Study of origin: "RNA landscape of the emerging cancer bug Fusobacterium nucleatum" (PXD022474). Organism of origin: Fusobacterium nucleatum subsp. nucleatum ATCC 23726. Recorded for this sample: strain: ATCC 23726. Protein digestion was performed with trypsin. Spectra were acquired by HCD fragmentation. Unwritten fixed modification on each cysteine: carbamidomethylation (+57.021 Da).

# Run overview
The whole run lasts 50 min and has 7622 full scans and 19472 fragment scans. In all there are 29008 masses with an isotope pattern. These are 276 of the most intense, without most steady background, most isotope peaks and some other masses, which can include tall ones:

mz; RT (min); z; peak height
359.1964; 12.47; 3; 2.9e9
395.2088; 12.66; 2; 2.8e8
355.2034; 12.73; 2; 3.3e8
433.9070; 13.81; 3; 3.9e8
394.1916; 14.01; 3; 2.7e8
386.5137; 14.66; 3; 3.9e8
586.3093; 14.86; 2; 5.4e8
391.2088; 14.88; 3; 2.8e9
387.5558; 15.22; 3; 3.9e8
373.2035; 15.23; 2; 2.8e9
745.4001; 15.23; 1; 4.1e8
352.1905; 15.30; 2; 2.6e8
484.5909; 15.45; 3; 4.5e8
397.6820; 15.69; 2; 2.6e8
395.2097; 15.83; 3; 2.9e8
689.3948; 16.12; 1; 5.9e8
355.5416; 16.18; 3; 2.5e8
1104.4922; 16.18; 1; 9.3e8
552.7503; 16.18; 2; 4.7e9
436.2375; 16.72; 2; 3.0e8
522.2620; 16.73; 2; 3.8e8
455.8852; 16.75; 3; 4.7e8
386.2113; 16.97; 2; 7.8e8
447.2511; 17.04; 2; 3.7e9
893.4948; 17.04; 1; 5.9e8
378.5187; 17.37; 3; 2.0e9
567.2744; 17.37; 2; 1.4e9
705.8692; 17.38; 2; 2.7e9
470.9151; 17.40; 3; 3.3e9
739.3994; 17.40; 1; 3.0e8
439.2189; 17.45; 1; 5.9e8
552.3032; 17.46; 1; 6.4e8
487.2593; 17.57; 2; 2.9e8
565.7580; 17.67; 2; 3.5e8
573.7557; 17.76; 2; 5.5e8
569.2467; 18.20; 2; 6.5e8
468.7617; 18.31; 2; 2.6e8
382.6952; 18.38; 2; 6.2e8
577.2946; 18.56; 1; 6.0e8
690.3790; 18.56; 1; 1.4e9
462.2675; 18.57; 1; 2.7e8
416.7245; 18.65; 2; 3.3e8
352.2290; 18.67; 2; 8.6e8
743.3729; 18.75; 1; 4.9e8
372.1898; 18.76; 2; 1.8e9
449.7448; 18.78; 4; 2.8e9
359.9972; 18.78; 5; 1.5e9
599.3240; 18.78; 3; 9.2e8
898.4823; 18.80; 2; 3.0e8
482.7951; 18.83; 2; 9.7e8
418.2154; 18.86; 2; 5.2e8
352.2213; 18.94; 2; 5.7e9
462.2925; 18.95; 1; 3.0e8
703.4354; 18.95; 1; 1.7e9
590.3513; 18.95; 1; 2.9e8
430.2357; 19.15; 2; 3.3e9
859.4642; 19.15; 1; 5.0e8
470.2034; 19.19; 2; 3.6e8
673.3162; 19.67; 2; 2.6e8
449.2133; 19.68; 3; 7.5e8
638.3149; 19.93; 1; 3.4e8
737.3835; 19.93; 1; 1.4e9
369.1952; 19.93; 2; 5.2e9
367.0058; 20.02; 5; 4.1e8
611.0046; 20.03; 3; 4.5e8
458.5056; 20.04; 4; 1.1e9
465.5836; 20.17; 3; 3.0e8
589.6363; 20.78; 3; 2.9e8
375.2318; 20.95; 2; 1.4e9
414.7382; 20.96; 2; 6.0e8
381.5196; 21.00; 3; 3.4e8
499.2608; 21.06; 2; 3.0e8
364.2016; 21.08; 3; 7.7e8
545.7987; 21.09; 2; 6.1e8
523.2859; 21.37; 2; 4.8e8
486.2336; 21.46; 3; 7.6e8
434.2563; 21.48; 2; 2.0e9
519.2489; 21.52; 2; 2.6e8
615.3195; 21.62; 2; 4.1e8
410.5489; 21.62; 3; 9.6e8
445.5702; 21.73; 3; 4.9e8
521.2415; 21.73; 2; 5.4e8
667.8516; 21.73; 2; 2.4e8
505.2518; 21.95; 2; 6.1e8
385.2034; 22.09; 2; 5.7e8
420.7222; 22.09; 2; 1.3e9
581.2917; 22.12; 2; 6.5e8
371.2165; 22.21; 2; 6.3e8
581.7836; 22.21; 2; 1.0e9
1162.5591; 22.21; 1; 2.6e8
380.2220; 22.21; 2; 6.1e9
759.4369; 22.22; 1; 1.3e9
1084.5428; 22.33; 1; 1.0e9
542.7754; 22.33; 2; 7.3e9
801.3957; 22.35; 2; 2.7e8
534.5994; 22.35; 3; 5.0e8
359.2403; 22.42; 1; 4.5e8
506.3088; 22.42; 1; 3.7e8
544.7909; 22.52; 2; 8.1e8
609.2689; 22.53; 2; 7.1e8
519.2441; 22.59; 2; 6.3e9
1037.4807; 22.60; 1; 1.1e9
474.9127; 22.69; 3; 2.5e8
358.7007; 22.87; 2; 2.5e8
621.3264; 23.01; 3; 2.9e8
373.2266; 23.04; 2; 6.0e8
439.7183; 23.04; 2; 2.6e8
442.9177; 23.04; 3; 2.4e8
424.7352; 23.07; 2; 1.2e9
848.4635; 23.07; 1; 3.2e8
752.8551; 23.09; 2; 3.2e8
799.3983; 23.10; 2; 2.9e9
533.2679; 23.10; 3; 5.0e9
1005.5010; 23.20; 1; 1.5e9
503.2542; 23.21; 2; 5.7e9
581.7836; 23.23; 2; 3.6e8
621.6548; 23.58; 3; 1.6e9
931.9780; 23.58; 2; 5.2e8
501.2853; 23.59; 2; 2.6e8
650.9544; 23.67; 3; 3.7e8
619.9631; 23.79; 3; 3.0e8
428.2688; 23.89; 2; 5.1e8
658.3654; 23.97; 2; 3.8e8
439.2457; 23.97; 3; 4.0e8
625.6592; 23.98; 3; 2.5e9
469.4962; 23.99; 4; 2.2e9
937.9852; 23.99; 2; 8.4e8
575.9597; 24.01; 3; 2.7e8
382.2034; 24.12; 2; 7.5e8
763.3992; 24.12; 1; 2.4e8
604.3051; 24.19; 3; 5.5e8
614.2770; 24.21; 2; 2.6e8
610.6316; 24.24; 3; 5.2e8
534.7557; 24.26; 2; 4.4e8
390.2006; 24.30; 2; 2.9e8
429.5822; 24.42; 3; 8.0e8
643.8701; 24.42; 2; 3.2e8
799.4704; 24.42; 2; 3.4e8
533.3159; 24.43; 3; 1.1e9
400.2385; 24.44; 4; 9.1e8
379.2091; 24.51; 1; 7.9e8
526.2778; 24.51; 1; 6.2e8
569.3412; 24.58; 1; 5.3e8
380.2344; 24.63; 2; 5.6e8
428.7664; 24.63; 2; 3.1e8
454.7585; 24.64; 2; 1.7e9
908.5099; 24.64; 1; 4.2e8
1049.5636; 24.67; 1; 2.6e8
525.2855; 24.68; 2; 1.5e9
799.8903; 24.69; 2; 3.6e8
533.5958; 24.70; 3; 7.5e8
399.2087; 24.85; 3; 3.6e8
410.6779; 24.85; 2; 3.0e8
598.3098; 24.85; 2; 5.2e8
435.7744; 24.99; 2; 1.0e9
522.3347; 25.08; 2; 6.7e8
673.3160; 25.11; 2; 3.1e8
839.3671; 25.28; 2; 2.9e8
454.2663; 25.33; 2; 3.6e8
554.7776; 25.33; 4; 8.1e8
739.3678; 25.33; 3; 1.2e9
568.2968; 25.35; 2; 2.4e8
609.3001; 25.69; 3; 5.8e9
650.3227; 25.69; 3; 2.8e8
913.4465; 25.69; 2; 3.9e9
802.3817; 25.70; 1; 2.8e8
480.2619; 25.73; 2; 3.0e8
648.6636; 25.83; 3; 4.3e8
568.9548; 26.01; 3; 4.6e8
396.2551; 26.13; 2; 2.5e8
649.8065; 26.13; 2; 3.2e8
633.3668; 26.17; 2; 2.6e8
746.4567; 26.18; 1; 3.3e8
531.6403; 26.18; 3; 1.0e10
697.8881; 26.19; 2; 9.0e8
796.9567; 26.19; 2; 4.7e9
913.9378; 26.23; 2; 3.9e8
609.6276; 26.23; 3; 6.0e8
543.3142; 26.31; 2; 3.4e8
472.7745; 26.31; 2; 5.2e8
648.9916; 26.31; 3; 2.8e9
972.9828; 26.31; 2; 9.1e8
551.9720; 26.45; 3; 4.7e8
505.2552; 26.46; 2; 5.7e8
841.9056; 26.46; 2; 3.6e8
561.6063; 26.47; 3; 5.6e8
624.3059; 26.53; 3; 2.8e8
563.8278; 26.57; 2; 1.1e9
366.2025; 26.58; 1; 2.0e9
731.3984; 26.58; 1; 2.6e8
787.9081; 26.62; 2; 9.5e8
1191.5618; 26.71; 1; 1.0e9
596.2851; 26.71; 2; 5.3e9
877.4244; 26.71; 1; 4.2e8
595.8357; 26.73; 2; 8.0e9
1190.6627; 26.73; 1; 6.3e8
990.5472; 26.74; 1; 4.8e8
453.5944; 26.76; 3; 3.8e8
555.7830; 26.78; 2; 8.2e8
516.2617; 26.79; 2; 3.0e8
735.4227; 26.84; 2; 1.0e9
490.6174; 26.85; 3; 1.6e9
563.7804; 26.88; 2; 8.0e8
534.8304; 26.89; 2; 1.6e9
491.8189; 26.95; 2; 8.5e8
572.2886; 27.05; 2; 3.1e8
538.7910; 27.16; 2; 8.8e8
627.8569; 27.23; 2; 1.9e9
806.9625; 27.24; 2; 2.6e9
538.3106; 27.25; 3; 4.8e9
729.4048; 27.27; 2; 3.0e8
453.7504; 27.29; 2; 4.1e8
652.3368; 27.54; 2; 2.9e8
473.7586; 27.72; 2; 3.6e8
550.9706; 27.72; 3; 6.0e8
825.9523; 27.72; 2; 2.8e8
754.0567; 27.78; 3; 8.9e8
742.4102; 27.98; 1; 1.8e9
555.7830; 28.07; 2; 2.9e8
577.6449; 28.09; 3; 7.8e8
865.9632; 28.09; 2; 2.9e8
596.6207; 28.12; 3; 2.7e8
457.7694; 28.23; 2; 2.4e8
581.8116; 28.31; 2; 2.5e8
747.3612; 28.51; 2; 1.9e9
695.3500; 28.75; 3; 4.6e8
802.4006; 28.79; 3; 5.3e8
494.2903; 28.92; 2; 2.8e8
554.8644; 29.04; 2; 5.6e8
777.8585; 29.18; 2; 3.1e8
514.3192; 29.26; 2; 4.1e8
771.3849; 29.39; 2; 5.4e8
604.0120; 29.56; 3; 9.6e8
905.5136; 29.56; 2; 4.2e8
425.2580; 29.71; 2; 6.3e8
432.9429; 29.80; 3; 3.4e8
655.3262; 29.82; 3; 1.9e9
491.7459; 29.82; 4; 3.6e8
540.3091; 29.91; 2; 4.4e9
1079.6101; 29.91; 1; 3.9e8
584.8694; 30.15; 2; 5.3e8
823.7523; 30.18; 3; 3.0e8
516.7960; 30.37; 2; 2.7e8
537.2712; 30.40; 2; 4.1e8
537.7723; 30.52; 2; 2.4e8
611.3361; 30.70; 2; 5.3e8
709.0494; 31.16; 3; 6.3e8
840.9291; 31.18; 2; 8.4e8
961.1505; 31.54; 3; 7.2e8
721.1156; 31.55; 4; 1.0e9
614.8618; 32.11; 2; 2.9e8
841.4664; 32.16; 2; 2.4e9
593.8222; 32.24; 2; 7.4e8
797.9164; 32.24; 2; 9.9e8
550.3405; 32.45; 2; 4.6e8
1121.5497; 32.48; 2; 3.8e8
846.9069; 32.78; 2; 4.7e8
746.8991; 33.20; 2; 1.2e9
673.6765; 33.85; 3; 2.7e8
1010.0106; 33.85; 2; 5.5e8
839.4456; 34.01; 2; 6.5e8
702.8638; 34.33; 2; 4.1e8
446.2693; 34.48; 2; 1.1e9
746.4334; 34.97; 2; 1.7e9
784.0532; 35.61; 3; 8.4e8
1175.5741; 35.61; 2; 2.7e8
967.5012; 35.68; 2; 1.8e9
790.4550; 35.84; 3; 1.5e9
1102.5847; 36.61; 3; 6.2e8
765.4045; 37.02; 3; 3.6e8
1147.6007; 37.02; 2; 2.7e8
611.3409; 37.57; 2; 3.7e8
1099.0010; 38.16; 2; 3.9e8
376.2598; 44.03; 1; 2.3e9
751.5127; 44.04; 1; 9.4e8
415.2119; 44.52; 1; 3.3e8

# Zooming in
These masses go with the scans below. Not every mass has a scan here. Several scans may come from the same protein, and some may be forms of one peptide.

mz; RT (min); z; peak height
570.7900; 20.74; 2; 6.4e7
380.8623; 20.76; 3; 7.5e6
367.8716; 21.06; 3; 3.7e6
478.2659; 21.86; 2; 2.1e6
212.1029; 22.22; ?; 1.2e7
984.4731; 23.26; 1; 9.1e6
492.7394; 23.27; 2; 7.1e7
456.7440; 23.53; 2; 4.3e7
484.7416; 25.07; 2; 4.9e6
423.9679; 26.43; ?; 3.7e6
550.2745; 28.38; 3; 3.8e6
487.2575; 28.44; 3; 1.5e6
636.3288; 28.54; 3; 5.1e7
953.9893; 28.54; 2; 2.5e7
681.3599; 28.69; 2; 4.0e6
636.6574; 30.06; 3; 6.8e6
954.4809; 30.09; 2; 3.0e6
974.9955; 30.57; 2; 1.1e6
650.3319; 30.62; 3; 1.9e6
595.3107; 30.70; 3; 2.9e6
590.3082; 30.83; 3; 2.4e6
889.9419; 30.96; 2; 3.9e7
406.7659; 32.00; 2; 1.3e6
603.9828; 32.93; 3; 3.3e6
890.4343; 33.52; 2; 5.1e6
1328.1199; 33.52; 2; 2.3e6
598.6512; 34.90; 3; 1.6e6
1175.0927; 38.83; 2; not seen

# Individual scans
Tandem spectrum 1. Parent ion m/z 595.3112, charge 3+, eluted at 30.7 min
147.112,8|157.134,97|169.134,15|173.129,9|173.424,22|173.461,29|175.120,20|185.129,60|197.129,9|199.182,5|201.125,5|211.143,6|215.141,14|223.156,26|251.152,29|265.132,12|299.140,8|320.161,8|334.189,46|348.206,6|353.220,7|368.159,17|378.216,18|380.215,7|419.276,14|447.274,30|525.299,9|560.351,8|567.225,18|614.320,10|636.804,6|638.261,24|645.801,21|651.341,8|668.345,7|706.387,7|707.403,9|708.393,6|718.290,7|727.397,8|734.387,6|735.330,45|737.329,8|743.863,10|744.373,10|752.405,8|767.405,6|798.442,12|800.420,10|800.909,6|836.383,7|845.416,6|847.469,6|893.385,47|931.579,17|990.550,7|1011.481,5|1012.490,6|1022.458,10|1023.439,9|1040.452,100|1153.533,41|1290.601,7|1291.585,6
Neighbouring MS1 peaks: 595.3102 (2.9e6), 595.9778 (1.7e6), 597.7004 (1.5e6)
First choice: AIIPVHIFGTPANM[Dioxidation]DR
Chance of being right: 0.85
From: DegT/DnrJ/EryC1/StrS aminotransferase family protein (degT, D5RFH1)
Peak assignments: [(157.134, "a2"), (169.134, "internal-PV-CO"), (175.120, "y1"), (185.129, "b2"), (197.129, "internal-PV"), (211.143, "internal-IP"), (223.156, "internal-HI-CO"), (251.152, "internal-HI"), (334.189, "internal-PVH"), (368.159, "y6++"), (447.274, "internal-IPVH"), (567.225, "y4"), (638.261, "y5"), (645.801, "y11++"), (718.290, "y6-NH3"), (743.863, "y13++"), (893.385, "y8"), (1040.452, "y9"), (1153.533, "y10"), (1290.601, "y11")]

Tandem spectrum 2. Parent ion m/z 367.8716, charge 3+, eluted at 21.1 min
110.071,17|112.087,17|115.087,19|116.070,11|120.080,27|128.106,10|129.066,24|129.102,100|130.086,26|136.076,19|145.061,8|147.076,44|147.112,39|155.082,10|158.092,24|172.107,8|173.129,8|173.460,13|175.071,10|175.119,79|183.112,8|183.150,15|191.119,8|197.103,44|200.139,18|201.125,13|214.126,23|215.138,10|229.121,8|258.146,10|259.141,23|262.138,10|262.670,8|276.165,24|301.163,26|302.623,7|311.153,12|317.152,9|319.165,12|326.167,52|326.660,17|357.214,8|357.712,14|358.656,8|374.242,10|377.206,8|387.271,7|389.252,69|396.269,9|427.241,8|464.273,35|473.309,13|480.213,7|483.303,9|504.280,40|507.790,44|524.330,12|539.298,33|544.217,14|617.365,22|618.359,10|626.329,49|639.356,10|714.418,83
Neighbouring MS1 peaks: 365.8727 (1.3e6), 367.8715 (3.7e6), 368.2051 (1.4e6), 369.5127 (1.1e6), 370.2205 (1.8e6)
First choice: SSGRPLDLTR
Chance of being right: 0.99
From: S-methyl-5-thioribose kinase (mtnK, D5RDB2)
Peak assignments: [(112.087, "imm R-NH3"), (147.076, "a2"), (158.092, "y1-NH3"), (175.071, "b2"), (175.119, "y1"), (259.141, "y2-NH3"), (276.165, "y2"), (301.163, "internal-SGR"), (357.712, "y6++"), (389.252, "y3"), (464.273, "y8++"), (504.280, "y4"), (507.790, "y9++"), (617.365, "y5"), (714.418, "y6")]

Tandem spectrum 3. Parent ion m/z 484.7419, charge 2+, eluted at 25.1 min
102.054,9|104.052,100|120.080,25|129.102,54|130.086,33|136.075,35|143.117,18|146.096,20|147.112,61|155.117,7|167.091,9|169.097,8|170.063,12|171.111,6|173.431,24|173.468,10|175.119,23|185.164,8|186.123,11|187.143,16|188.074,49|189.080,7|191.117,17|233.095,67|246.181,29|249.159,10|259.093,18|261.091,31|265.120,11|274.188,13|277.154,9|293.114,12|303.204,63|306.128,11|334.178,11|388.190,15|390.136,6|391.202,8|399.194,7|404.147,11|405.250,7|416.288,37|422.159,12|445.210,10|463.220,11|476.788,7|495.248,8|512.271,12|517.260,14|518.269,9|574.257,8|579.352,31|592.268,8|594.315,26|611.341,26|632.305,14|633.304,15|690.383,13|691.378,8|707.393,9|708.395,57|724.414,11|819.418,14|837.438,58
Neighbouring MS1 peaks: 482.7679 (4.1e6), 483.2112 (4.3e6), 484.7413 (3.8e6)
First choice: MEEYLGVK
Chance of being right: 0.99
From: DegT/DnrJ/EryC1/StrS aminotransferase family protein (degT, D5RFH1)
Peak assignments: [(102.054, "imm E"), (104.052, "imm M"), (129.102, "y1-H2O"), (130.086, "y1-NH3"), (136.075, "imm Y"), (147.112, "y1"), (233.095, "a2"), (246.181, "y2"), (249.159, "internal-YL-CO"), (259.093, "internal-EE"), (261.091, "b2"), (265.120, "internal-EY-CO"), (277.154, "internal-YL"), (293.114, "internal-EY"), (303.204, "y3"), (334.178, "internal-YLG"), (390.136, "b3"), (404.147, "internal-EEY-H2O"), (416.288, "y4"), (422.159, "internal-EEY"), (463.220, "internal-EYLG"), (579.352, "y5"), (690.383, "y6-H2O"), (708.395, "y6"), (837.438, "y7")]

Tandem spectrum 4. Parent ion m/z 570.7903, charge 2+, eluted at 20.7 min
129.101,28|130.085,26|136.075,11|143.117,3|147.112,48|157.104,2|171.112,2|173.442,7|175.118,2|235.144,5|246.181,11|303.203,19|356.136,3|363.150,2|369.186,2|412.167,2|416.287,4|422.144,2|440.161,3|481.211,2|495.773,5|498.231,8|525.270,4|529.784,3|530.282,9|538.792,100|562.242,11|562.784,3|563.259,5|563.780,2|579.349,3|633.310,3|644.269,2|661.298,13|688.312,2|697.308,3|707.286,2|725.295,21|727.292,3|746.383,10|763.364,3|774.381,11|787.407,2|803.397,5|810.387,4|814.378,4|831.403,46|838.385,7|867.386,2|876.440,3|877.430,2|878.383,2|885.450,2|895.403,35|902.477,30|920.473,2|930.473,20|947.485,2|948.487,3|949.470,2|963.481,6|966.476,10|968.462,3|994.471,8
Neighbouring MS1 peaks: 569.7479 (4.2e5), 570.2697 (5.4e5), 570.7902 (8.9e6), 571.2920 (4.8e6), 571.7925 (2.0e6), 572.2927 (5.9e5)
Relative to scan 3, the neutral mass is about 172.10 Da heavier. The peaks in common include that scan's y1, y2, y3, y4 and y5.
First choice: RM[Oxidation]EEYLGVK
Chance of being right: 0.99
From: DegT/DnrJ/EryC1/StrS aminotransferase family protein (degT, D5RFH1)
Peak assignments: [(129.101, "y1-H2O"), (130.085, "y1-NH3"), (136.075, "imm Y"), (147.112, "y1"), (246.181, "y2"), (303.203, "y3"), (363.150, "b5++"), (369.186, "b3-CH4SO"), (416.287, "y4"), (498.231, "b4-CH4SO"), (538.792, "prec-CH4SO++"), (579.349, "y5"), (661.298, "b5-CH4SO"), (707.286, "b5-H2O"), (725.295, "b5"), (774.381, "b6-CH4SO"), (810.387, "a6"), (831.403, "b7-CH4SO"), (838.385, "b6"), (878.383, "b7-NH3"), (895.403, "b7"), (920.473, "y8-CH4SO"), (930.473, "b8-CH4SO"), (966.476, "y8-H2O"), (994.471, "b8")]

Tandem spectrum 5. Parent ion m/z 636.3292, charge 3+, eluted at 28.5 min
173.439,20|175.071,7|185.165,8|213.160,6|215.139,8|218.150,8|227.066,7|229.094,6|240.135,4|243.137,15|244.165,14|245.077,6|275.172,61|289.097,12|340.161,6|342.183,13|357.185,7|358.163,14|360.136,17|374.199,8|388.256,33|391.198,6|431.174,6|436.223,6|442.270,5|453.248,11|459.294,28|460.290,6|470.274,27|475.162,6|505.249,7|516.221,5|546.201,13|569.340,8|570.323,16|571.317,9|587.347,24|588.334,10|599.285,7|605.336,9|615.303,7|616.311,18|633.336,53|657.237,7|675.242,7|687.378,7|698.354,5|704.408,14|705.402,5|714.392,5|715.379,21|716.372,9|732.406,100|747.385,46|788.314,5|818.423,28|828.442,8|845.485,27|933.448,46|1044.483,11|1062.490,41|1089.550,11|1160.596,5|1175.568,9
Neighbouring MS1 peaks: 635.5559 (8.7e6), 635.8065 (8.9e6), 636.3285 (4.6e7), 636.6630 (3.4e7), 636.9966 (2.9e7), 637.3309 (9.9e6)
First choice: KNNLYVIEDACQAIGAK
Chance of being right: 0.99
From: DegT/DnrJ/EryC1/StrS aminotransferase family protein (degT, D5RFH1)
Peak assignments: [(185.165, "internal-VI-CO"), (213.160, "internal-VI"), (215.139, "internal-IE-CO"), (218.150, "y2"), (227.066, "internal-ED-H2O"), (229.094, "internal-NN"), (243.137, "internal-IE"), (245.077, "internal-ED"), (275.172, "y3"), (289.097, "internal-CQ"), (340.161, "b3-NH3"), (357.185, "b3"), (358.163, "internal-IED"), (360.136, "internal-ACQ"), (374.199, "y7++"), (388.256, "y4"), (391.198, "internal-NLY"), (431.174, "internal-ACQA"), (442.270, "y5-NH3"), (453.248, "b4-NH3"), (459.294, "y5"), (470.274, "b4"), (475.162, "internal-DACQ"), (570.323, "y6-NH3"), (587.347, "y6"), (616.311, "b5-NH3"), (633.336, "b5"), (704.408, "a6"), (714.392, "b6-H2O"), (715.379, "b6-NH3"), (732.406, "b6"), (747.385, "y7"), (818.423, "y8"), (845.485, "b7"), (933.448, "y9"), (1044.483, "y10-H2O"), (1062.490, "y10"), (1089.550, "b9"), (1160.596, "b10"), (1175.568, "y11")]

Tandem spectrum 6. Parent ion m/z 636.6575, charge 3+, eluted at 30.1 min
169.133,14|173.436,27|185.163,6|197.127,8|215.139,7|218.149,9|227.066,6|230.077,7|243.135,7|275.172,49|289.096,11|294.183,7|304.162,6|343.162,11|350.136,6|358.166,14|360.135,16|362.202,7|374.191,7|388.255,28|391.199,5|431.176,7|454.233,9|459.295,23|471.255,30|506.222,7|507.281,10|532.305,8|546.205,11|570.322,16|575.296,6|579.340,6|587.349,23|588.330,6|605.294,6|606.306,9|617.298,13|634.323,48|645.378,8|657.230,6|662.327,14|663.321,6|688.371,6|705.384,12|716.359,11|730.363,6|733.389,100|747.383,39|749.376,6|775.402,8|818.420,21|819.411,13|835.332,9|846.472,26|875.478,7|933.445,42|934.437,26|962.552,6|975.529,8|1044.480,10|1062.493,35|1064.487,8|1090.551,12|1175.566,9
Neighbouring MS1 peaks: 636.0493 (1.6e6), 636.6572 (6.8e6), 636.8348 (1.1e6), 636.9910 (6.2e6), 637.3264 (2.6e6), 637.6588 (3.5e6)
Against scan 5, the neutral mass is about 0.98 Da heavier. The peaks in common include that scan's y5, y6, y7, y7++, y8, y9, y10 and y11. Moved by the same mass: that scan's b3 to 358.166, b4 to 471.255, b5 to 634.323, b6 to 733.389, b7 to 846.472.
First choice: KN[Deamidated]NLYVIEDACQAIGAK
Chance of being right: 0.70
Could also be: KNN[Deamidated]LYVIEDACQAIGAK, 0.30
The fragments leave the site open.
From: DegT/DnrJ/EryC1/StrS aminotransferase family protein (degT, D5RFH1)
Peak assignments under the best match: [(215.139, "internal-IE-CO"), (218.149, "y2"), (230.077, "internal-N[Deamidated]N"), (243.135, "internal-IE"), (275.172, "y3"), (289.096, "internal-CQ"), (294.183, "y6++"), (343.162, "internal-N[Deamidated]NL"), (358.166, "b3"), (360.135, "internal-ACQ"), (374.191, "y7++"), (388.255, "y4"), (391.199, "internal-NLY"), (454.233, "b4-NH3"), (459.295, "y5"), (471.255, "b4"), (506.222, "internal-N[Deamidated]NLY"), (570.322, "y6-NH3"), (587.349, "y6"), (617.298, "b5-NH3"), (634.323, "b5"), (716.359, "b6-NH3"), (730.363, "y7-NH3"), (733.389, "b6"), (747.383, "y7"), (818.420, "y8"), (846.472, "b7"), (933.445, "y9"), (975.529, "b8"), (1044.480, "y10-H2O"), (1062.493, "y10"), (1090.551, "b9"), (1175.566, "y11")]

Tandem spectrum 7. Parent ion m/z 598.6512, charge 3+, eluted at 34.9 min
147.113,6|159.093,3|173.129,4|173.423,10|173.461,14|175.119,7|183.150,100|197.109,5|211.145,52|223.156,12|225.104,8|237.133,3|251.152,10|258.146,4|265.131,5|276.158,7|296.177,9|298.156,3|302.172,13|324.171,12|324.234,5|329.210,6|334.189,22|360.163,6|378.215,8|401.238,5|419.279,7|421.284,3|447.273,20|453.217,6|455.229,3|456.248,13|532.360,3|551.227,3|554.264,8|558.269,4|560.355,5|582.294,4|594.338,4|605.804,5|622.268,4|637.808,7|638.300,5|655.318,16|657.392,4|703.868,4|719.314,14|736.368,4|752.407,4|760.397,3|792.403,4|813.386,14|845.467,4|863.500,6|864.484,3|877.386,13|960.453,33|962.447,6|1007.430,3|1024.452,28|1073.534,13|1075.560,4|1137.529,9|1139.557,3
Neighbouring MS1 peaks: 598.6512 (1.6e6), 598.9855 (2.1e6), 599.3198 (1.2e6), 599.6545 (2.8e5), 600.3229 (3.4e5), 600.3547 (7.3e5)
First choice: [Delta:H(2)C(2)]-AIIPVHIFGTPANM[Oxidation]DR
Chance of being right: 0.85
From: DegT/DnrJ/EryC1/StrS aminotransferase family protein (degT, D5RFH1)
Peak assignments: [(175.119, "y1"), (183.150, "a2"), (211.145, "b2"), (223.156, "internal-HI-CO"), (237.133, "internal-VH"), (251.152, "internal-HI"), (324.234, "b3"), (329.210, "b6++"), (334.189, "internal-PVH"), (360.163, "y6++"), (421.284, "b4"), (447.273, "internal-IPVH"), (551.227, "y4"), (558.269, "y5-CH4SO"), (605.804, "y11-CH4SO++"), (622.268, "y5"), (637.808, "y11++"), (655.318, "y6-CH4SO"), (719.314, "y6"), (792.403, "y14++"), (813.386, "y8-CH4SO"), (877.386, "y8"), (960.453, "y9-CH4SO"), (1007.430, "y9-NH3"), (1024.452, "y9"), (1137.529, "y10")]

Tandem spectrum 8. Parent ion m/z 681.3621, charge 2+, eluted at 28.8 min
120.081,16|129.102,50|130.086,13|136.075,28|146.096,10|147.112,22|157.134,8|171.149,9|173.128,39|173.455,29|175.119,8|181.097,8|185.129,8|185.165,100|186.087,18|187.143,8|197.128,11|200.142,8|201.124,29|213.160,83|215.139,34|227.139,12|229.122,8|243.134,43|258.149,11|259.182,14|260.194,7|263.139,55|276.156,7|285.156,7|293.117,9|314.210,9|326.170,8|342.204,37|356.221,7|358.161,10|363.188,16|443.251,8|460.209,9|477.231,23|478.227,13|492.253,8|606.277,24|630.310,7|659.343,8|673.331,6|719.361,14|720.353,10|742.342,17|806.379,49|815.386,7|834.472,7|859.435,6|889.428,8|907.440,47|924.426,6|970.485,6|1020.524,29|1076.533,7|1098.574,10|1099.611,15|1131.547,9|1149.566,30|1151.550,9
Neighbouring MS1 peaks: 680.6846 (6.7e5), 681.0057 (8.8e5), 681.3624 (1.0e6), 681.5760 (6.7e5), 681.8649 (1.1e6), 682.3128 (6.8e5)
First choice: VLELTSLENSEK
Chance of being right: 0.99
From: S-methyl-5-thioribose kinase (mtnK, D5RDB2)
Peak assignments: [(129.102, "y1-H2O"), (130.086, "y1-NH3"), (147.112, "y1"), (173.128, "internal-SL-CO"), (185.165, "a2"), (187.143, "internal-LT-CO"), (197.128, "internal-LT-H2O"), (201.124, "internal-SL"), (213.160, "b2"), (215.139, "internal-LT"), (243.134, "internal-LE"), (258.149, "y2-H2O"), (276.156, "y2"), (314.210, "a3"), (342.204, "b3"), (356.221, "internal-LEL"), (363.188, "y3"), (460.209, "y4-NH3"), (477.231, "y4"), (606.277, "y5"), (719.361, "y6"), (889.428, "y8-H2O"), (907.440, "y8"), (1020.524, "y9"), (1131.547, "y10-H2O"), (1149.566, "y10")]

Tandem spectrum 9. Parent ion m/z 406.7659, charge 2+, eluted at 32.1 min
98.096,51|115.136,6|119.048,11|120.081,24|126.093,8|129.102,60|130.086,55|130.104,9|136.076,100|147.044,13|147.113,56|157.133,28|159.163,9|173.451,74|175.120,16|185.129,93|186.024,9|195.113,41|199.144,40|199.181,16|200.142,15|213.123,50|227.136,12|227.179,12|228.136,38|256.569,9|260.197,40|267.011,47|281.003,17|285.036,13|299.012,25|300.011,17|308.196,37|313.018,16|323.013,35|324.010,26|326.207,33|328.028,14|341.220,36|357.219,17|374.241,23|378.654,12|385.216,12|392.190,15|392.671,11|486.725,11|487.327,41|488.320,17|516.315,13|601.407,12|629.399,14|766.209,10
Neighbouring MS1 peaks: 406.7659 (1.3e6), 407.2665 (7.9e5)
First choice: [Delta:H(2)C(2)]-VSLLNLK
Chance of being right: 0.90
From: DegT/DnrJ/EryC1/StrS aminotransferase family protein (degT, D5RFH1)
Peak assignments: [(98.096, "a1"), (126.093, "b1"), (129.102, "y1-H2O"), (130.086, "y1-NH3"), (130.104, "y1-H2O isotope"), (147.113, "y1"), (185.129, "a2"), (195.113, "b2-H2O"), (213.123, "b2"), (260.197, "y2"), (308.196, "b3-H2O"), (326.207, "b3"), (341.220, "internal-LLN"), (357.219, "y3-NH3"), (374.241, "y3"), (487.327, "y4")]

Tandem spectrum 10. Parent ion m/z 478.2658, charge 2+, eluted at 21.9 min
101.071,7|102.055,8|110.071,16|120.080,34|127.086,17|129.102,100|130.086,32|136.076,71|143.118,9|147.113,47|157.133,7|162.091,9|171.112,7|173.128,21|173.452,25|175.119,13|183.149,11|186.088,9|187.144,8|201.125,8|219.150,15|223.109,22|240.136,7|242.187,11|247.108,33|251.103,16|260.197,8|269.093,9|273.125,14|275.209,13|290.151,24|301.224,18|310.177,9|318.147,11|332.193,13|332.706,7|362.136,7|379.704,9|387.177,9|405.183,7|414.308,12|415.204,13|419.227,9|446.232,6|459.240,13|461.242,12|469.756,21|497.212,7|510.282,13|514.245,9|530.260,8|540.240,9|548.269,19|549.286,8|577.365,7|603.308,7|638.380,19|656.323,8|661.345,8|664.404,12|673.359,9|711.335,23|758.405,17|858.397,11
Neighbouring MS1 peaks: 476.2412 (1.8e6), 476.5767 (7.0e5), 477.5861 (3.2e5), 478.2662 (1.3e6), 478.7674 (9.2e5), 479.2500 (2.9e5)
First choice: no reliable match

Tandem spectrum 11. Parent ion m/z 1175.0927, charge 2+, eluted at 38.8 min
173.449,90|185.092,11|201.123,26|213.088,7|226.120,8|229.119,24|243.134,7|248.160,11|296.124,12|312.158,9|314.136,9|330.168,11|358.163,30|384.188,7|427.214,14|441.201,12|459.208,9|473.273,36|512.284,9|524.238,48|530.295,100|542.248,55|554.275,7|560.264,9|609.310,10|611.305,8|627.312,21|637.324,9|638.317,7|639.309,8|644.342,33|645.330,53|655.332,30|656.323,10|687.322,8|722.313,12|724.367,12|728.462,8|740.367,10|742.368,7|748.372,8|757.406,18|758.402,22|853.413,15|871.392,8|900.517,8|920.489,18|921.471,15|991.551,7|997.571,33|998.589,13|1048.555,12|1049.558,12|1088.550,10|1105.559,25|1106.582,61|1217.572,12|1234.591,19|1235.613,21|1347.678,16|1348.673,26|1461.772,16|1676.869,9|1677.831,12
First choice: DIETTISEILEGGAYINGPQTK
Chance of being right: 0.99
From: DegT/DnrJ/EryC1/StrS aminotransferase family protein (degT, D5RFH1)
Peak assignments: [(201.123, "a2"), (226.120, "internal-PQ"), (229.119, "b2"), (243.134, "internal-IE"), (248.160, "y2"), (330.168, "a3"), (358.163, "b3"), (384.188, "internal-GPQT"), (441.201, "b4-H2O"), (459.208, "b4"), (473.273, "y4"), (512.284, "y5-H2O"), (530.295, "y5"), (542.248, "b5-H2O"), (560.264, "b5"), (627.312, "y6-NH3"), (644.342, "y6"), (655.332, "b6-H2O"), (742.368, "b7-H2O"), (757.406, "y7"), (871.392, "b8-H2O"), (920.489, "y8"), (1048.555, "y10"), (1049.558, "y10 isotope"), (1088.550, "y11-NH3"), (1105.559, "y11"), (1217.572, "y12-NH3"), (1234.591, "y12"), (1347.678, "y13"), (1348.673, "y13 isotope"), (1676.869, "y16")]

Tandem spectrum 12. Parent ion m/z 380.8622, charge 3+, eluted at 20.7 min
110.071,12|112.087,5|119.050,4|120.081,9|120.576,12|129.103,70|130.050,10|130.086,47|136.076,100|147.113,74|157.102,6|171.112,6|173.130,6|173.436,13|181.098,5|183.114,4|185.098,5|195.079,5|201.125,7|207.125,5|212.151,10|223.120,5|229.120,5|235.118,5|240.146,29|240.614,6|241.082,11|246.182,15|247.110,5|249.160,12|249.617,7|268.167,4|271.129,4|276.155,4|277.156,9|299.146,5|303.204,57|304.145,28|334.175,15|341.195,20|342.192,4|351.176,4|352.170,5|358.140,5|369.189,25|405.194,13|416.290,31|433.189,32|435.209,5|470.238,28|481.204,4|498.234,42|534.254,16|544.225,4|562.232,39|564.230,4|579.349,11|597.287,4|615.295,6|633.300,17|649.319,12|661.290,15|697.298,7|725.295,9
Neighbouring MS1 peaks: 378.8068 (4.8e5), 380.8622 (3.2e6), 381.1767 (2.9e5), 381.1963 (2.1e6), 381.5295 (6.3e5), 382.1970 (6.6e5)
The same neutral mass as scan 4, at another charge and at about the same time. Shared peaks include that scan's b5, y1, y2, y3, y4 and y5.
First choice: RM[Oxidation]EEYLGVK
Chance of being right: 0.99
From: DegT/DnrJ/EryC1/StrS aminotransferase family protein (degT, D5RFH1)
Peak assignments: [(112.087, "imm R-NH3"), (129.103, "y1-H2O"), (130.086, "y1-NH3"), (136.076, "imm Y"), (147.113, "y1"), (171.112, "internal-LG"), (240.146, "b2-CH4SO"), (246.182, "y2"), (249.160, "internal-YL-CO"), (277.156, "internal-YL"), (303.204, "y3"), (304.145, "b2"), (334.175, "internal-YLG"), (369.189, "b3-CH4SO"), (405.194, "a3"), (416.290, "y4"), (433.189, "b3"), (498.234, "b4-CH4SO"), (544.225, "b4-H2O"), (562.232, "b4"), (579.349, "y5"), (697.298, "a5"), (725.295, "b5")]

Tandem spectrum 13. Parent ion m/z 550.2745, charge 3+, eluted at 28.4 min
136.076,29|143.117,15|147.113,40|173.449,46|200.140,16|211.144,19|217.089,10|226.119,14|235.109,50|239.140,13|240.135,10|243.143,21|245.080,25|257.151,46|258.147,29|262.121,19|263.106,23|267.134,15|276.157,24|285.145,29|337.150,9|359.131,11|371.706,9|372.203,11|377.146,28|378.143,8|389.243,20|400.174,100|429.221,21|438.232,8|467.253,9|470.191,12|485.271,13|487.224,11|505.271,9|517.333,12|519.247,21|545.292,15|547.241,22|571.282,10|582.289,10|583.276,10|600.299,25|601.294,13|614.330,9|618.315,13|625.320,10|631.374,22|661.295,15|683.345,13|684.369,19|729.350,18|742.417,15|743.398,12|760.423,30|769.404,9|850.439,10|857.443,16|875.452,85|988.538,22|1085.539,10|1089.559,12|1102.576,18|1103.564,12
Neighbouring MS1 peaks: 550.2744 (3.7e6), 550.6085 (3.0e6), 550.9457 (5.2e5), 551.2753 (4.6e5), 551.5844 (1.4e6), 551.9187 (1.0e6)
First choice: [Acetyl]-LEDFNIDENKIEK
Chance of being right: 0.90
From: DegT/DnrJ/EryC1/StrS aminotransferase family protein (degT, D5RFH1)
Peak assignments: [(147.113, "y1"), (235.109, "internal-DF-CO"), (245.080, "internal-ED"), (257.151, "a2"), (258.147, "y2-H2O"), (262.121, "internal-FN"), (263.106, "internal-DF"), (267.134, "b2-H2O"), (276.157, "y2"), (285.145, "b2"), (371.706, "y6-H2O++"), (372.203, "y6-NH3++"), (377.146, "internal-DFN"), (389.243, "y3"), (400.174, "b3"), (429.221, "y7-H2O++"), (438.232, "y7++"), (485.271, "internal-ENKI"), (517.333, "y4"), (519.247, "a4"), (547.241, "b4"), (625.320, "y10++"), (631.374, "y5"), (661.295, "b5"), (742.417, "y6-H2O"), (743.398, "y6-NH3"), (760.423, "y6"), (857.443, "y7-H2O"), (875.452, "y7"), (988.538, "y8"), (1085.539, "y9-NH3"), (1102.576, "y9")]

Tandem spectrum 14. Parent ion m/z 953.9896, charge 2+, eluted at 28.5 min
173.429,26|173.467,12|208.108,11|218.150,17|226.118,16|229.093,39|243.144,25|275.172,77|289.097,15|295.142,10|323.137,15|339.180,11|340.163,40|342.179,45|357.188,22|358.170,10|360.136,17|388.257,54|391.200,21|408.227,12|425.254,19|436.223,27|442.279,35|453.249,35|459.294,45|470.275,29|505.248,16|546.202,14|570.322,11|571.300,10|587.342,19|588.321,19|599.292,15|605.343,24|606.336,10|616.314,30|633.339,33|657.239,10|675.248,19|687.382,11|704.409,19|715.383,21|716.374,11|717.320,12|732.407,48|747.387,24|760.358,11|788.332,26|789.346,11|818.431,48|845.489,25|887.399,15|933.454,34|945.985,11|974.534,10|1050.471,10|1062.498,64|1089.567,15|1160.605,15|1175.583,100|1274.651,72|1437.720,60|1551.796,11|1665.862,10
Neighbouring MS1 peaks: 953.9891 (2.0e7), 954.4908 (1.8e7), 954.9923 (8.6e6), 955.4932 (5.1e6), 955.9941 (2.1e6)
The same neutral mass as scan 5, in a different charge state and at about the same time. Recurring here: scan 5's y4, y5, y6, y7, y8, y9, y10 and y11.
First choice: KNNLYVIEDACQAIGAK
Chance of being right: 0.99
From: DegT/DnrJ/EryC1/StrS aminotransferase family protein (degT, D5RFH1)
Peak assignments: [(218.150, "y2"), (226.118, "b2-NH3"), (229.093, "internal-NN"), (243.144, "b2"), (275.172, "y3"), (289.097, "internal-CQ"), (339.180, "b3-H2O"), (340.163, "b3-NH3"), (342.179, "internal-NNL"), (357.188, "b3"), (360.136, "internal-ACQ"), (388.257, "y4"), (391.200, "internal-NLY"), (442.279, "a4"), (453.249, "b4-NH3"), (459.294, "y5"), (470.275, "b4"), (570.322, "y6-NH3"), (587.342, "y6"), (605.343, "a5"), (616.314, "b5-NH3"), (633.339, "b5"), (704.409, "a6"), (715.383, "b6-NH3"), (732.407, "b6"), (747.387, "y7"), (760.358, "b13++"), (818.431, "y8"), (845.489, "b7"), (933.454, "y9"), (974.534, "b8"), (1062.498, "y10"), (1089.567, "b9"), (1160.605, "b10"), (1175.583, "y11"), (1274.651, "y12"), (1437.720, "y13")]

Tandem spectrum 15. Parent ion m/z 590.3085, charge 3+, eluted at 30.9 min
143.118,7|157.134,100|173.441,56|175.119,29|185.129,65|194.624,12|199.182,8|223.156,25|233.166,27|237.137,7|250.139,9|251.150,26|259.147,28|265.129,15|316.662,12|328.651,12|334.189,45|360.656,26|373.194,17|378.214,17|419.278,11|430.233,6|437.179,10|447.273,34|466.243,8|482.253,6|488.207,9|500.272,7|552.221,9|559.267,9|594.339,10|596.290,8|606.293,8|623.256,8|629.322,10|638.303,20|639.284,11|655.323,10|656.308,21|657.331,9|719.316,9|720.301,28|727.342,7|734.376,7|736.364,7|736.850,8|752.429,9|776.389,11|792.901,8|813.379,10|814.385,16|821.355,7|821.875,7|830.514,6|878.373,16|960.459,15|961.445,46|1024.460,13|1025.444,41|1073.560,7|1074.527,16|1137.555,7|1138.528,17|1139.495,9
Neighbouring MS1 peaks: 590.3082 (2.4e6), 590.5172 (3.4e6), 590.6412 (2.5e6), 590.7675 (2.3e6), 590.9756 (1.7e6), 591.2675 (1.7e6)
Compared with scan 1, this peptide measures about 15.01 Da lighter. Recurring here: that scan's b2 and y1. Shifted by that mass, divided by the ion's charge: that scan's y4 to 552.221, y5 to 623.256, y6++ to 360.656, y8 to 878.373, y9 to 1025.444.
First choice: AIIPVHIFGTPAN[Deamidated]M[Oxidation]DR
Chance of being right: 0.98
From: DegT/DnrJ/EryC1/StrS aminotransferase family protein (degT, D5RFH1)
Peak assignments: [(157.134, "a2"), (175.119, "y1"), (185.129, "b2"), (334.189, "internal-PVH"), (360.656, "y6++"), (437.179, "y3"), (447.273, "internal-IPVH"), (552.221, "y4"), (623.256, "y5"), (638.303, "y11++"), (656.308, "y6-CH4SO"), (720.301, "y6"), (727.342, "y13-H2O++"), (736.364, "y13++"), (792.901, "y14++"), (821.355, "y7"), (878.373, "y8"), (961.445, "y9-CH4SO"), (1025.444, "y9"), (1074.527, "y10-CH4SO"), (1138.528, "y10")]

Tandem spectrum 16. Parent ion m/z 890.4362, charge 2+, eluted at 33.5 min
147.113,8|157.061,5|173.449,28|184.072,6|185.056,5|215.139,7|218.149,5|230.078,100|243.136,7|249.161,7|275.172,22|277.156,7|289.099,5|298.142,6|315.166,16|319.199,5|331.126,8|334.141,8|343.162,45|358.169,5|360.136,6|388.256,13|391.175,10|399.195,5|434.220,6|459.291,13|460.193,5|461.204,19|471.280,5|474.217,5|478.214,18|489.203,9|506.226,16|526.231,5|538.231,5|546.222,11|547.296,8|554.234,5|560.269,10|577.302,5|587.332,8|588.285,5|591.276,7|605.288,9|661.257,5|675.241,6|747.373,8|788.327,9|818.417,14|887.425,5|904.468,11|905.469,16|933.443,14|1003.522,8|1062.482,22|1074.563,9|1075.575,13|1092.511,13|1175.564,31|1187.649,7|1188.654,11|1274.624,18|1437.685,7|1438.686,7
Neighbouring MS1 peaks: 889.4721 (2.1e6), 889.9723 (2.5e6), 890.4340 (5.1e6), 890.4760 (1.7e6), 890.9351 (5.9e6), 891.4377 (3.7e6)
Against scan 14, the neutral mass is about 127.11 Da lighter. Shared peaks include scan 14's y4, y5, y7, y8, y9, y10, y11 and y12. Shifted by that mass: scan 14's b3 to 230.078 (b2 here), b4 to 343.162 (b3 here), b5 to 506.226 (b4 here), b6 to 605.288 (b5 here).
First choice: NN[Deamidated]LYVIEDACQAIGAK
Chance of being right: 0.65
Could also be: N[Deamidated]NLYVIEDACQAIGAK, 0.35
The fragments leave the site open.
From: DegT/DnrJ/EryC1/StrS aminotransferase family protein (degT, D5RFH1)
Peak assignments under the best match: [(147.113, "y1"), (218.149, "y2"), (230.078, "b2"), (275.172, "y3"), (315.166, "a3"), (343.162, "b3"), (388.256, "y4"), (459.291, "y5"), (489.203, "b4-NH3"), (506.226, "b4"), (588.285, "y11++"), (605.288, "b5"), (747.373, "y7"), (818.417, "y8"), (933.443, "y9"), (1062.482, "y10"), (1175.564, "y11"), (1274.624, "y12"), (1437.685, "y13"), (1438.686, "y13 isotope")]

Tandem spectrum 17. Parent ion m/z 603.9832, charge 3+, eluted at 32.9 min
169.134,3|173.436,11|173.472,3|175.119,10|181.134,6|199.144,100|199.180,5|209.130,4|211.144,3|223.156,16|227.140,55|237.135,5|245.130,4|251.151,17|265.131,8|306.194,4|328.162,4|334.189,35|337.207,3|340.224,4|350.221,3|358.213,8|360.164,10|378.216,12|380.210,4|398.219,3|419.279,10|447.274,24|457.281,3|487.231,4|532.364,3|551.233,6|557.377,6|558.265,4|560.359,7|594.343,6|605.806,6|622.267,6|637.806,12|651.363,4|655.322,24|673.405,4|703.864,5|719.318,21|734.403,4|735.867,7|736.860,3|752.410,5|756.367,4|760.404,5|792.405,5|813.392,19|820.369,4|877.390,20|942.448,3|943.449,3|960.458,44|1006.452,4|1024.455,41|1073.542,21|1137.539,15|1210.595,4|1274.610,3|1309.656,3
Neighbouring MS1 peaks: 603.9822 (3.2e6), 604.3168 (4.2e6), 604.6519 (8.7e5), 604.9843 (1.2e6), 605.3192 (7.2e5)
Against scan 7, this peptide measures about 16.00 Da heavier. Recurring here: scan 7's y5, y6, y6++, y8, y9, y10, y11++ and y14++. Moved by the same mass, divided by the ion's charge: that scan's b2 to 227.140, b3 to 340.224, b6++ to 337.207.
First choice: [Acetyl]-AIIPVHIFGTPANM[Oxidation]DR
Chance of being right: 0.85
From: DegT/DnrJ/EryC1/StrS aminotransferase family protein (degT, D5RFH1)
Peak assignments: [(175.119, "y1"), (199.144, "a2"), (209.130, "b2-H2O"), (211.144, "internal-IP"), (223.156, "internal-HI-CO"), (227.140, "b2"), (237.135, "internal-VH"), (251.151, "internal-HI"), (328.162, "y6-CH4SO++"), (334.189, "internal-PVH"), (337.207, "b6++"), (340.224, "b3"), (350.221, "internal-VHI"), (360.164, "y6++"), (398.219, "internal-HIF"), (447.274, "internal-IPVH"), (487.231, "y4-CH4SO"), (551.233, "y4"), (558.265, "y5-CH4SO"), (594.343, "internal-PVHIF"), (605.806, "y11-CH4SO++"), (622.267, "y5"), (637.806, "y11++"), (651.363, "internal-PVHIFG"), (655.322, "y6-CH4SO"), (673.405, "b6"), (703.864, "y13-CH4SO++"), (719.318, "y6"), (735.867, "y13++"), (756.367, "y7-CH4SO"), (760.404, "y14-CH4SO++"), (792.405, "y14++"), (813.392, "y8-CH4SO"), (820.369, "y7"), (877.390, "y8"), (960.458, "y9-CH4SO"), (1006.452, "y9-H2O"), (1024.455, "y9"), (1073.542, "y10-CH4SO"), (1137.539, "y10"), (1210.595, "y11-CH4SO"), (1274.610, "y11")]

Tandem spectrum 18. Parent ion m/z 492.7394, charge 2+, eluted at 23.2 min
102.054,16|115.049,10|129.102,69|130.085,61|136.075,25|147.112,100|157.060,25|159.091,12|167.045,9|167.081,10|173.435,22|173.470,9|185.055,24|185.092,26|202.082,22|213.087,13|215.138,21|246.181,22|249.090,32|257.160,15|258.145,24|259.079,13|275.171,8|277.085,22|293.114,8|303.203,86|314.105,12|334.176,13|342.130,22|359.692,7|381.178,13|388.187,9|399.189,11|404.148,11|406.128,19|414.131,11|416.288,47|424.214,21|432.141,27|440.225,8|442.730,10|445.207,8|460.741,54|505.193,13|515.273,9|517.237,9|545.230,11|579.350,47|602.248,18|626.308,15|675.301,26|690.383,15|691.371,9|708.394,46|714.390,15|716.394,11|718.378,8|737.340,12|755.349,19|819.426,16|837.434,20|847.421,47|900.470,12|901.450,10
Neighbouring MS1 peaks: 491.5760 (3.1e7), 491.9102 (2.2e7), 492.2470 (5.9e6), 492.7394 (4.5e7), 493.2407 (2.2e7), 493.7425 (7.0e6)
Compared with scan 3, the neutral mass is about 16.00 Da heavier. Shared peaks include that scan's y1, y2, y3, y4, y5, y6 and y7. Moved by the same mass: that scan's b2 to 277.085, b3 to 406.128.
First choice: M[Oxidation]EEYLGVK
Chance of being right: 0.99
From: DegT/DnrJ/EryC1/StrS aminotransferase family protein (degT, D5RFH1)
Peak assignments: [(102.054, "imm E"), (129.102, "y1-H2O"), (130.085, "y1-NH3"), (136.075, "imm Y"), (147.112, "y1"), (213.087, "b2-CH4SO"), (246.181, "y2"), (249.090, "a2"), (277.085, "b2"), (293.114, "internal-EY"), (303.203, "y3"), (334.176, "internal-YLG"), (342.130, "b3-CH4SO"), (406.128, "b3"), (416.288, "y4"), (460.741, "prec-CH4SO++"), (505.193, "b4-CH4SO"), (579.350, "y5"), (675.301, "b6-CH4SO"), (690.383, "y6-H2O"), (691.371, "y6-NH3"), (708.394, "y6"), (819.426, "y7-H2O"), (837.434, "y7")]

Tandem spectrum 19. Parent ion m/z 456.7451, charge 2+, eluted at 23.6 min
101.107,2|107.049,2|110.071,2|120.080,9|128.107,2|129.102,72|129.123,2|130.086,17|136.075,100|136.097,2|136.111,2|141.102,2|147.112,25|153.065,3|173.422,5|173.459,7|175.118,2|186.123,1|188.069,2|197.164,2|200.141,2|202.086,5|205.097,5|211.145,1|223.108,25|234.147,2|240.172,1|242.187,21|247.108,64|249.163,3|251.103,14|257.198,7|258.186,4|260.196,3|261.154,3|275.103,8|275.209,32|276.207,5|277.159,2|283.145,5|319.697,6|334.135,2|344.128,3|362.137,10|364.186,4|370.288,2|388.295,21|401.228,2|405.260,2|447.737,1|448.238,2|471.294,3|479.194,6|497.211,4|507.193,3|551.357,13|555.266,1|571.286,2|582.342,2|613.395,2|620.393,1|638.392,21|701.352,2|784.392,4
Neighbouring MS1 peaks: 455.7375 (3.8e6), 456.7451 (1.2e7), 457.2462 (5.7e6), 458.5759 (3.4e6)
First choice: [Gln->pyro-Glu]-QYSYLKK
Chance of being right: 0.99
From: DegT/DnrJ/EryC1/StrS aminotransferase family protein (degT, D5RFH1)
Peak assignments: [(101.107, "imm K"), (129.102, "y1-H2O"), (130.086, "y1-NH3"), (136.075, "imm Y"), (147.112, "y1"), (223.108, "internal-YS-CO"), (242.187, "internal-LK"), (247.108, "a2"), (251.103, "internal-YS"), (257.198, "y2-H2O"), (258.186, "y2-NH3"), (275.103, "b2"), (275.209, "y2"), (319.697, "y5++"), (334.135, "a3"), (344.128, "b3-H2O"), (362.137, "b3"), (364.186, "internal-SYL"), (388.295, "y3"), (401.228, "y6++"), (447.737, "prec-H2O++"), (448.238, "prec-NH3++"), (507.193, "b4-H2O"), (551.357, "y4"), (638.392, "y5")]

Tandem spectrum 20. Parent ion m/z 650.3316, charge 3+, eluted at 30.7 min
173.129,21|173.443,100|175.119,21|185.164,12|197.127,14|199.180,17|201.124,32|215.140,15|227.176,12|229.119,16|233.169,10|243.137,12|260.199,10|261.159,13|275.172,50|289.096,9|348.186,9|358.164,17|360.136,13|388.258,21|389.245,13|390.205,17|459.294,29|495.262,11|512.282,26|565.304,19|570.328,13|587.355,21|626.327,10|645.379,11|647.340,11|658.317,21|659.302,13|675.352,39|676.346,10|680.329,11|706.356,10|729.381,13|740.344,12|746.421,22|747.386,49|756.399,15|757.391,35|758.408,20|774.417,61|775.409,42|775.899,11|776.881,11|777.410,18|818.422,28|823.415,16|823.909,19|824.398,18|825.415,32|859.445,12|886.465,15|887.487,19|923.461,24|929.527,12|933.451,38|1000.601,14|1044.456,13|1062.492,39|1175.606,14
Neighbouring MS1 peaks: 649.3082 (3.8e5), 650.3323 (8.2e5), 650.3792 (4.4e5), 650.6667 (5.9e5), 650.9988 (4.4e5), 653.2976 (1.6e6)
Compared with scan 5, the neutral mass is about 42.01 Da heavier. The peaks in common include scan 5's y3, y4, y5, y6, y7, y8, y9 and y10. Shifted by that mass: that scan's b4 to 512.282, b5 to 675.352, b6 to 774.417.
First choice: [Acetyl]-KNNLYVIEDACQAIGAK
Chance of being right: 0.85
From: DegT/DnrJ/EryC1/StrS aminotransferase family protein (degT, D5RFH1)
Peak assignments: [(201.124, "y2-NH3"), (275.172, "y3"), (289.096, "internal-CQ"), (358.164, "internal-IED"), (360.136, "internal-ACQ"), (388.258, "y4"), (459.294, "y5"), (495.262, "b4-NH3"), (512.282, "b4"), (570.328, "y6-NH3"), (587.355, "y6"), (658.317, "b5-NH3"), (675.352, "b5"), (746.421, "a6"), (747.386, "y7"), (756.399, "b6-H2O"), (757.391, "b6-NH3"), (774.417, "b6"), (775.899, "y14++"), (818.422, "y8"), (823.909, "y15-H2O++"), (824.398, "y15-NH3++"), (933.451, "y9"), (1062.492, "y10")]

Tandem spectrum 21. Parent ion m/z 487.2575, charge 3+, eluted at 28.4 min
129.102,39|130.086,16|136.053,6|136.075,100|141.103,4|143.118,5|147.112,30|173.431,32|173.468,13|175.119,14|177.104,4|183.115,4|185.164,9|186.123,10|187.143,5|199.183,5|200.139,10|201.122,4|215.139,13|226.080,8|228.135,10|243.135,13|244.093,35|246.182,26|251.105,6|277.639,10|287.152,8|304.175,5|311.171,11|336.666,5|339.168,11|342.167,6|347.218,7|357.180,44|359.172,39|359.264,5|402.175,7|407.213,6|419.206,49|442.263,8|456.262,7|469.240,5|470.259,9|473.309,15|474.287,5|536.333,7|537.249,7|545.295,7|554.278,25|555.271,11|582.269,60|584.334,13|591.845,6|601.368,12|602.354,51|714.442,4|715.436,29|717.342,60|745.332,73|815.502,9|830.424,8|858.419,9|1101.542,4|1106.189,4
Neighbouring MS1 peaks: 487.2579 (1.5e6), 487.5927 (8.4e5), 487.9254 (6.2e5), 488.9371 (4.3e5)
First choice: FRDYYIENIVK
Chance of being right: 0.99
From: S-methyl-5-thioribose kinase (mtnK, D5RDB2)
Peak assignments: [(129.102, "y1-H2O"), (130.086, "y1-NH3"), (136.075, "imm Y"), (147.112, "y1"), (200.139, "internal-NI-CO"), (215.139, "internal-IE-CO"), (228.135, "internal-NI"), (243.135, "internal-IE"), (244.093, "internal-EN"), (246.182, "y2"), (287.152, "b2-NH3"), (304.175, "b2"), (339.168, "internal-IEN-H2O"), (357.180, "internal-IEN"), (359.264, "y3"), (402.175, "b3-NH3"), (419.206, "b3"), (470.259, "internal-IENI"), (473.309, "y4"), (582.269, "b4"), (584.334, "y5-H2O"), (602.354, "y5"), (715.436, "y6"), (717.342, "a5"), (745.332, "b5"), (830.424, "a6"), (858.419, "b6")]

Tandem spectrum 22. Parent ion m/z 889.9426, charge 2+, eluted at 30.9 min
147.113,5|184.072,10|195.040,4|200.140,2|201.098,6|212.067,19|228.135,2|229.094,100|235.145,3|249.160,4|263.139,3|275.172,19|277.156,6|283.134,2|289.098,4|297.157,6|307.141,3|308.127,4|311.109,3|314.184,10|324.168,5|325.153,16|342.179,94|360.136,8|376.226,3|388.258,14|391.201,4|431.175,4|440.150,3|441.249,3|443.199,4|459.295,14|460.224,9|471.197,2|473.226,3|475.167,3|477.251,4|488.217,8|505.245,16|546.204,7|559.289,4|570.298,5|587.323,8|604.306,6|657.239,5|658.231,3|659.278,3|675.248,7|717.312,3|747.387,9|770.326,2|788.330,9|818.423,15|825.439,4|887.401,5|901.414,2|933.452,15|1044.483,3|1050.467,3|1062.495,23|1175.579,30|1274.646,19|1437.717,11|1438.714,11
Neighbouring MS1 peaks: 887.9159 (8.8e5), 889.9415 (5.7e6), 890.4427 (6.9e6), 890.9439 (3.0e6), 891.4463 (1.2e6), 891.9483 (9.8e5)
Relative to scan 14, this peptide measures about 128.09 Da lighter. Recurring here: scan 14's y5, y7, y8, y9, y10, y11, y12 and y13. Shifted by that mass: scan 14's b3 to 229.094 (b2 here), b4 to 342.179 (b3 here), b5 to 505.245 (b4 here), b6 to 604.306 (b5 here).
First choice: NNLYVIEDACQAIGAK
Chance of being right: 0.99
From: DegT/DnrJ/EryC1/StrS aminotransferase family protein (degT, D5RFH1)
Peak assignments: [(147.113, "y1"), (200.140, "y2-H2O"), (201.098, "a2"), (212.067, "b2-NH3"), (228.135, "internal-NL"), (229.094, "b2"), (235.145, "internal-YV-CO"), (249.160, "internal-LY-CO"), (263.139, "internal-YV"), (275.172, "y3"), (277.156, "internal-LY"), (289.098, "internal-CQ"), (314.184, "a3"), (324.168, "b3-H2O"), (325.153, "b3-NH3"), (342.179, "b3"), (360.136, "internal-ACQ"), (376.226, "internal-LYV"), (388.258, "y4"), (391.201, "internal-NLY"), (431.175, "internal-ACQA"), (459.295, "y5"), (477.251, "a4"), (488.217, "b4-NH3"), (505.245, "b4"), (604.306, "b5"), (747.387, "y7"), (818.423, "y8"), (933.452, "y9"), (1044.483, "y10-H2O"), (1062.495, "y10"), (1175.579, "y11"), (1274.646, "y12"), (1437.717, "y13"), (1438.714, "y13 isotope")]

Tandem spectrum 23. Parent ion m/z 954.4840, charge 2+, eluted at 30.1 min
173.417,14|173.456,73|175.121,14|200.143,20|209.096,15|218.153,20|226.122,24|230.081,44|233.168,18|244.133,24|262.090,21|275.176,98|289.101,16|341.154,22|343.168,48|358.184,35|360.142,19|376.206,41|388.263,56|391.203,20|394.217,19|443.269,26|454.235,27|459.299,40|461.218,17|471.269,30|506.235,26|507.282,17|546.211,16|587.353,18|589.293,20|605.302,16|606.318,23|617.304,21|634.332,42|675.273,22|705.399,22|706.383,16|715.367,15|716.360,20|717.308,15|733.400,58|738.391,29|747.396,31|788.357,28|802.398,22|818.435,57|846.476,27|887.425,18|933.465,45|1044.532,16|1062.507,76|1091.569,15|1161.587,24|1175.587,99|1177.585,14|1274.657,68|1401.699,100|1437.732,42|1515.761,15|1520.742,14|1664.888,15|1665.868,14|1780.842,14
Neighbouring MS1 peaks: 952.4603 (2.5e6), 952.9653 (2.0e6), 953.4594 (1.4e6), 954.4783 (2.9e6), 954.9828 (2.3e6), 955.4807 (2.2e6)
Compared with scan 5, the neutral mass is about 0.99 Da heavier. Recurring here: that scan's y4, y5, y6, y7, y8, y9, y10 and y11. Moved by the same mass: that scan's b4 to 471.269, b5 to 634.332, b6 to 733.400, b7 to 846.476, b10 to 1161.587.
First choice: KN[Deamidated]NLYVIEDACQAIGAK
Chance of being right: 0.85
Could also be: KNN[Deamidated]LYVIEDACQAIGAK, 0.10
The fragments leave the site open.
From: DegT/DnrJ/EryC1/StrS aminotransferase family protein (degT, D5RFH1)
Peak assignments under the best match: [(200.143, "y2-H2O"), (218.153, "y2"), (226.122, "b2-H2O"), (230.081, "internal-N[Deamidated]N"), (244.133, "b2"), (275.176, "y3"), (289.101, "internal-CQ"), (341.154, "b3-NH3"), (343.168, "internal-N[Deamidated]NL"), (358.184, "b3"), (360.142, "internal-ACQ"), (388.263, "y4"), (391.203, "internal-NLY"), (443.269, "a4"), (454.235, "b4-NH3"), (459.299, "y5"), (471.269, "b4"), (506.235, "internal-N[Deamidated]NLY"), (587.353, "y6"), (617.304, "b5-NH3"), (634.332, "b5"), (716.360, "b6-NH3"), (733.400, "b6"), (747.396, "y7"), (818.435, "y8"), (846.476, "b7"), (933.465, "y9"), (1062.507, "y10"), (1161.587, "b10"), (1175.587, "y11"), (1274.657, "y12"), (1437.732, "y13"), (1520.742, "b13"), (1664.888, "y15")]

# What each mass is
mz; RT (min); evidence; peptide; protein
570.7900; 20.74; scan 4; RM[Oxidation]EEYLGVK; degT
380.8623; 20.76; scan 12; RM[Oxidation]EEYLGVK; degT
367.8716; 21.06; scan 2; SSGRPLDLTR; mtnK
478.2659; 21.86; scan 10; unknown; -
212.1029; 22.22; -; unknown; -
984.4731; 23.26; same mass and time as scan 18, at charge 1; M[Oxidation]EEYLGVK; degT
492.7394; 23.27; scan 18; M[Oxidation]EEYLGVK; degT
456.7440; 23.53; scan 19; [Gln->pyro-Glu]-QYSYLKK; degT
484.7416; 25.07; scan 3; MEEYLGVK; degT
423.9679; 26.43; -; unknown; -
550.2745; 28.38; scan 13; [Acetyl]-LEDFNIDENKIEK; degT
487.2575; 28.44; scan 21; FRDYYIENIVK; mtnK
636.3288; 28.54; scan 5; KNNLYVIEDACQAIGAK; degT
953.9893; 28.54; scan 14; KNNLYVIEDACQAIGAK; degT
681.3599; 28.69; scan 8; VLELTSLENSEK; mtnK
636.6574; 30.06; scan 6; KN[Deamidated]NLYVIEDACQAIGAK (site uncertain); degT
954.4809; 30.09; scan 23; KN[Deamidated]NLYVIEDACQAIGAK (site uncertain); degT
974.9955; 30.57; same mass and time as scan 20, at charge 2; [Acetyl]-KNNLYVIEDACQAIGAK; degT
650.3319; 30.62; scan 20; [Acetyl]-KNNLYVIEDACQAIGAK; degT
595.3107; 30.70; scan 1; AIIPVHIFGTPANM[Dioxidation]DR; degT
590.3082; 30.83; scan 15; AIIPVHIFGTPAN[Deamidated]M[Oxidation]DR; degT
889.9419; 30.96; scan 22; NNLYVIEDACQAIGAK; degT
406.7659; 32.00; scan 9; [Delta:H(2)C(2)]-VSLLNLK; degT
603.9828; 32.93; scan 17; [Acetyl]-AIIPVHIFGTPANM[Oxidation]DR; degT
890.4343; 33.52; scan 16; NN[Deamidated]LYVIEDACQAIGAK (site uncertain); degT
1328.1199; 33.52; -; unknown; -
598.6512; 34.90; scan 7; [Delta:H(2)C(2)]-AIIPVHIFGTPANM[Oxidation]DR; degT
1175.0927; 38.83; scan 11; DIETTISEILEGGAYINGPQTK; degT

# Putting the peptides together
- Scans 1, 3, 4, 5, 6, 7, 9, 11, 12, 13, 14, 15, 16, 17, 18, 19, 20, 22 and 23: 9 peptides of DegT/DnrJ/EryC1/StrS aminotransferase family protein (degT, D5RFH1). These scans cover residues 10-16, 18-46, 51-59, 114-126, 134-149 and 156-172 of its 402 residues.
- Scans 2, 8 and 21: 3 peptides of S-methyl-5-thioribose kinase (mtnK, D5RDB2). These scans cover residues 66-75, 324-334 and 354-365 of its 384 residues.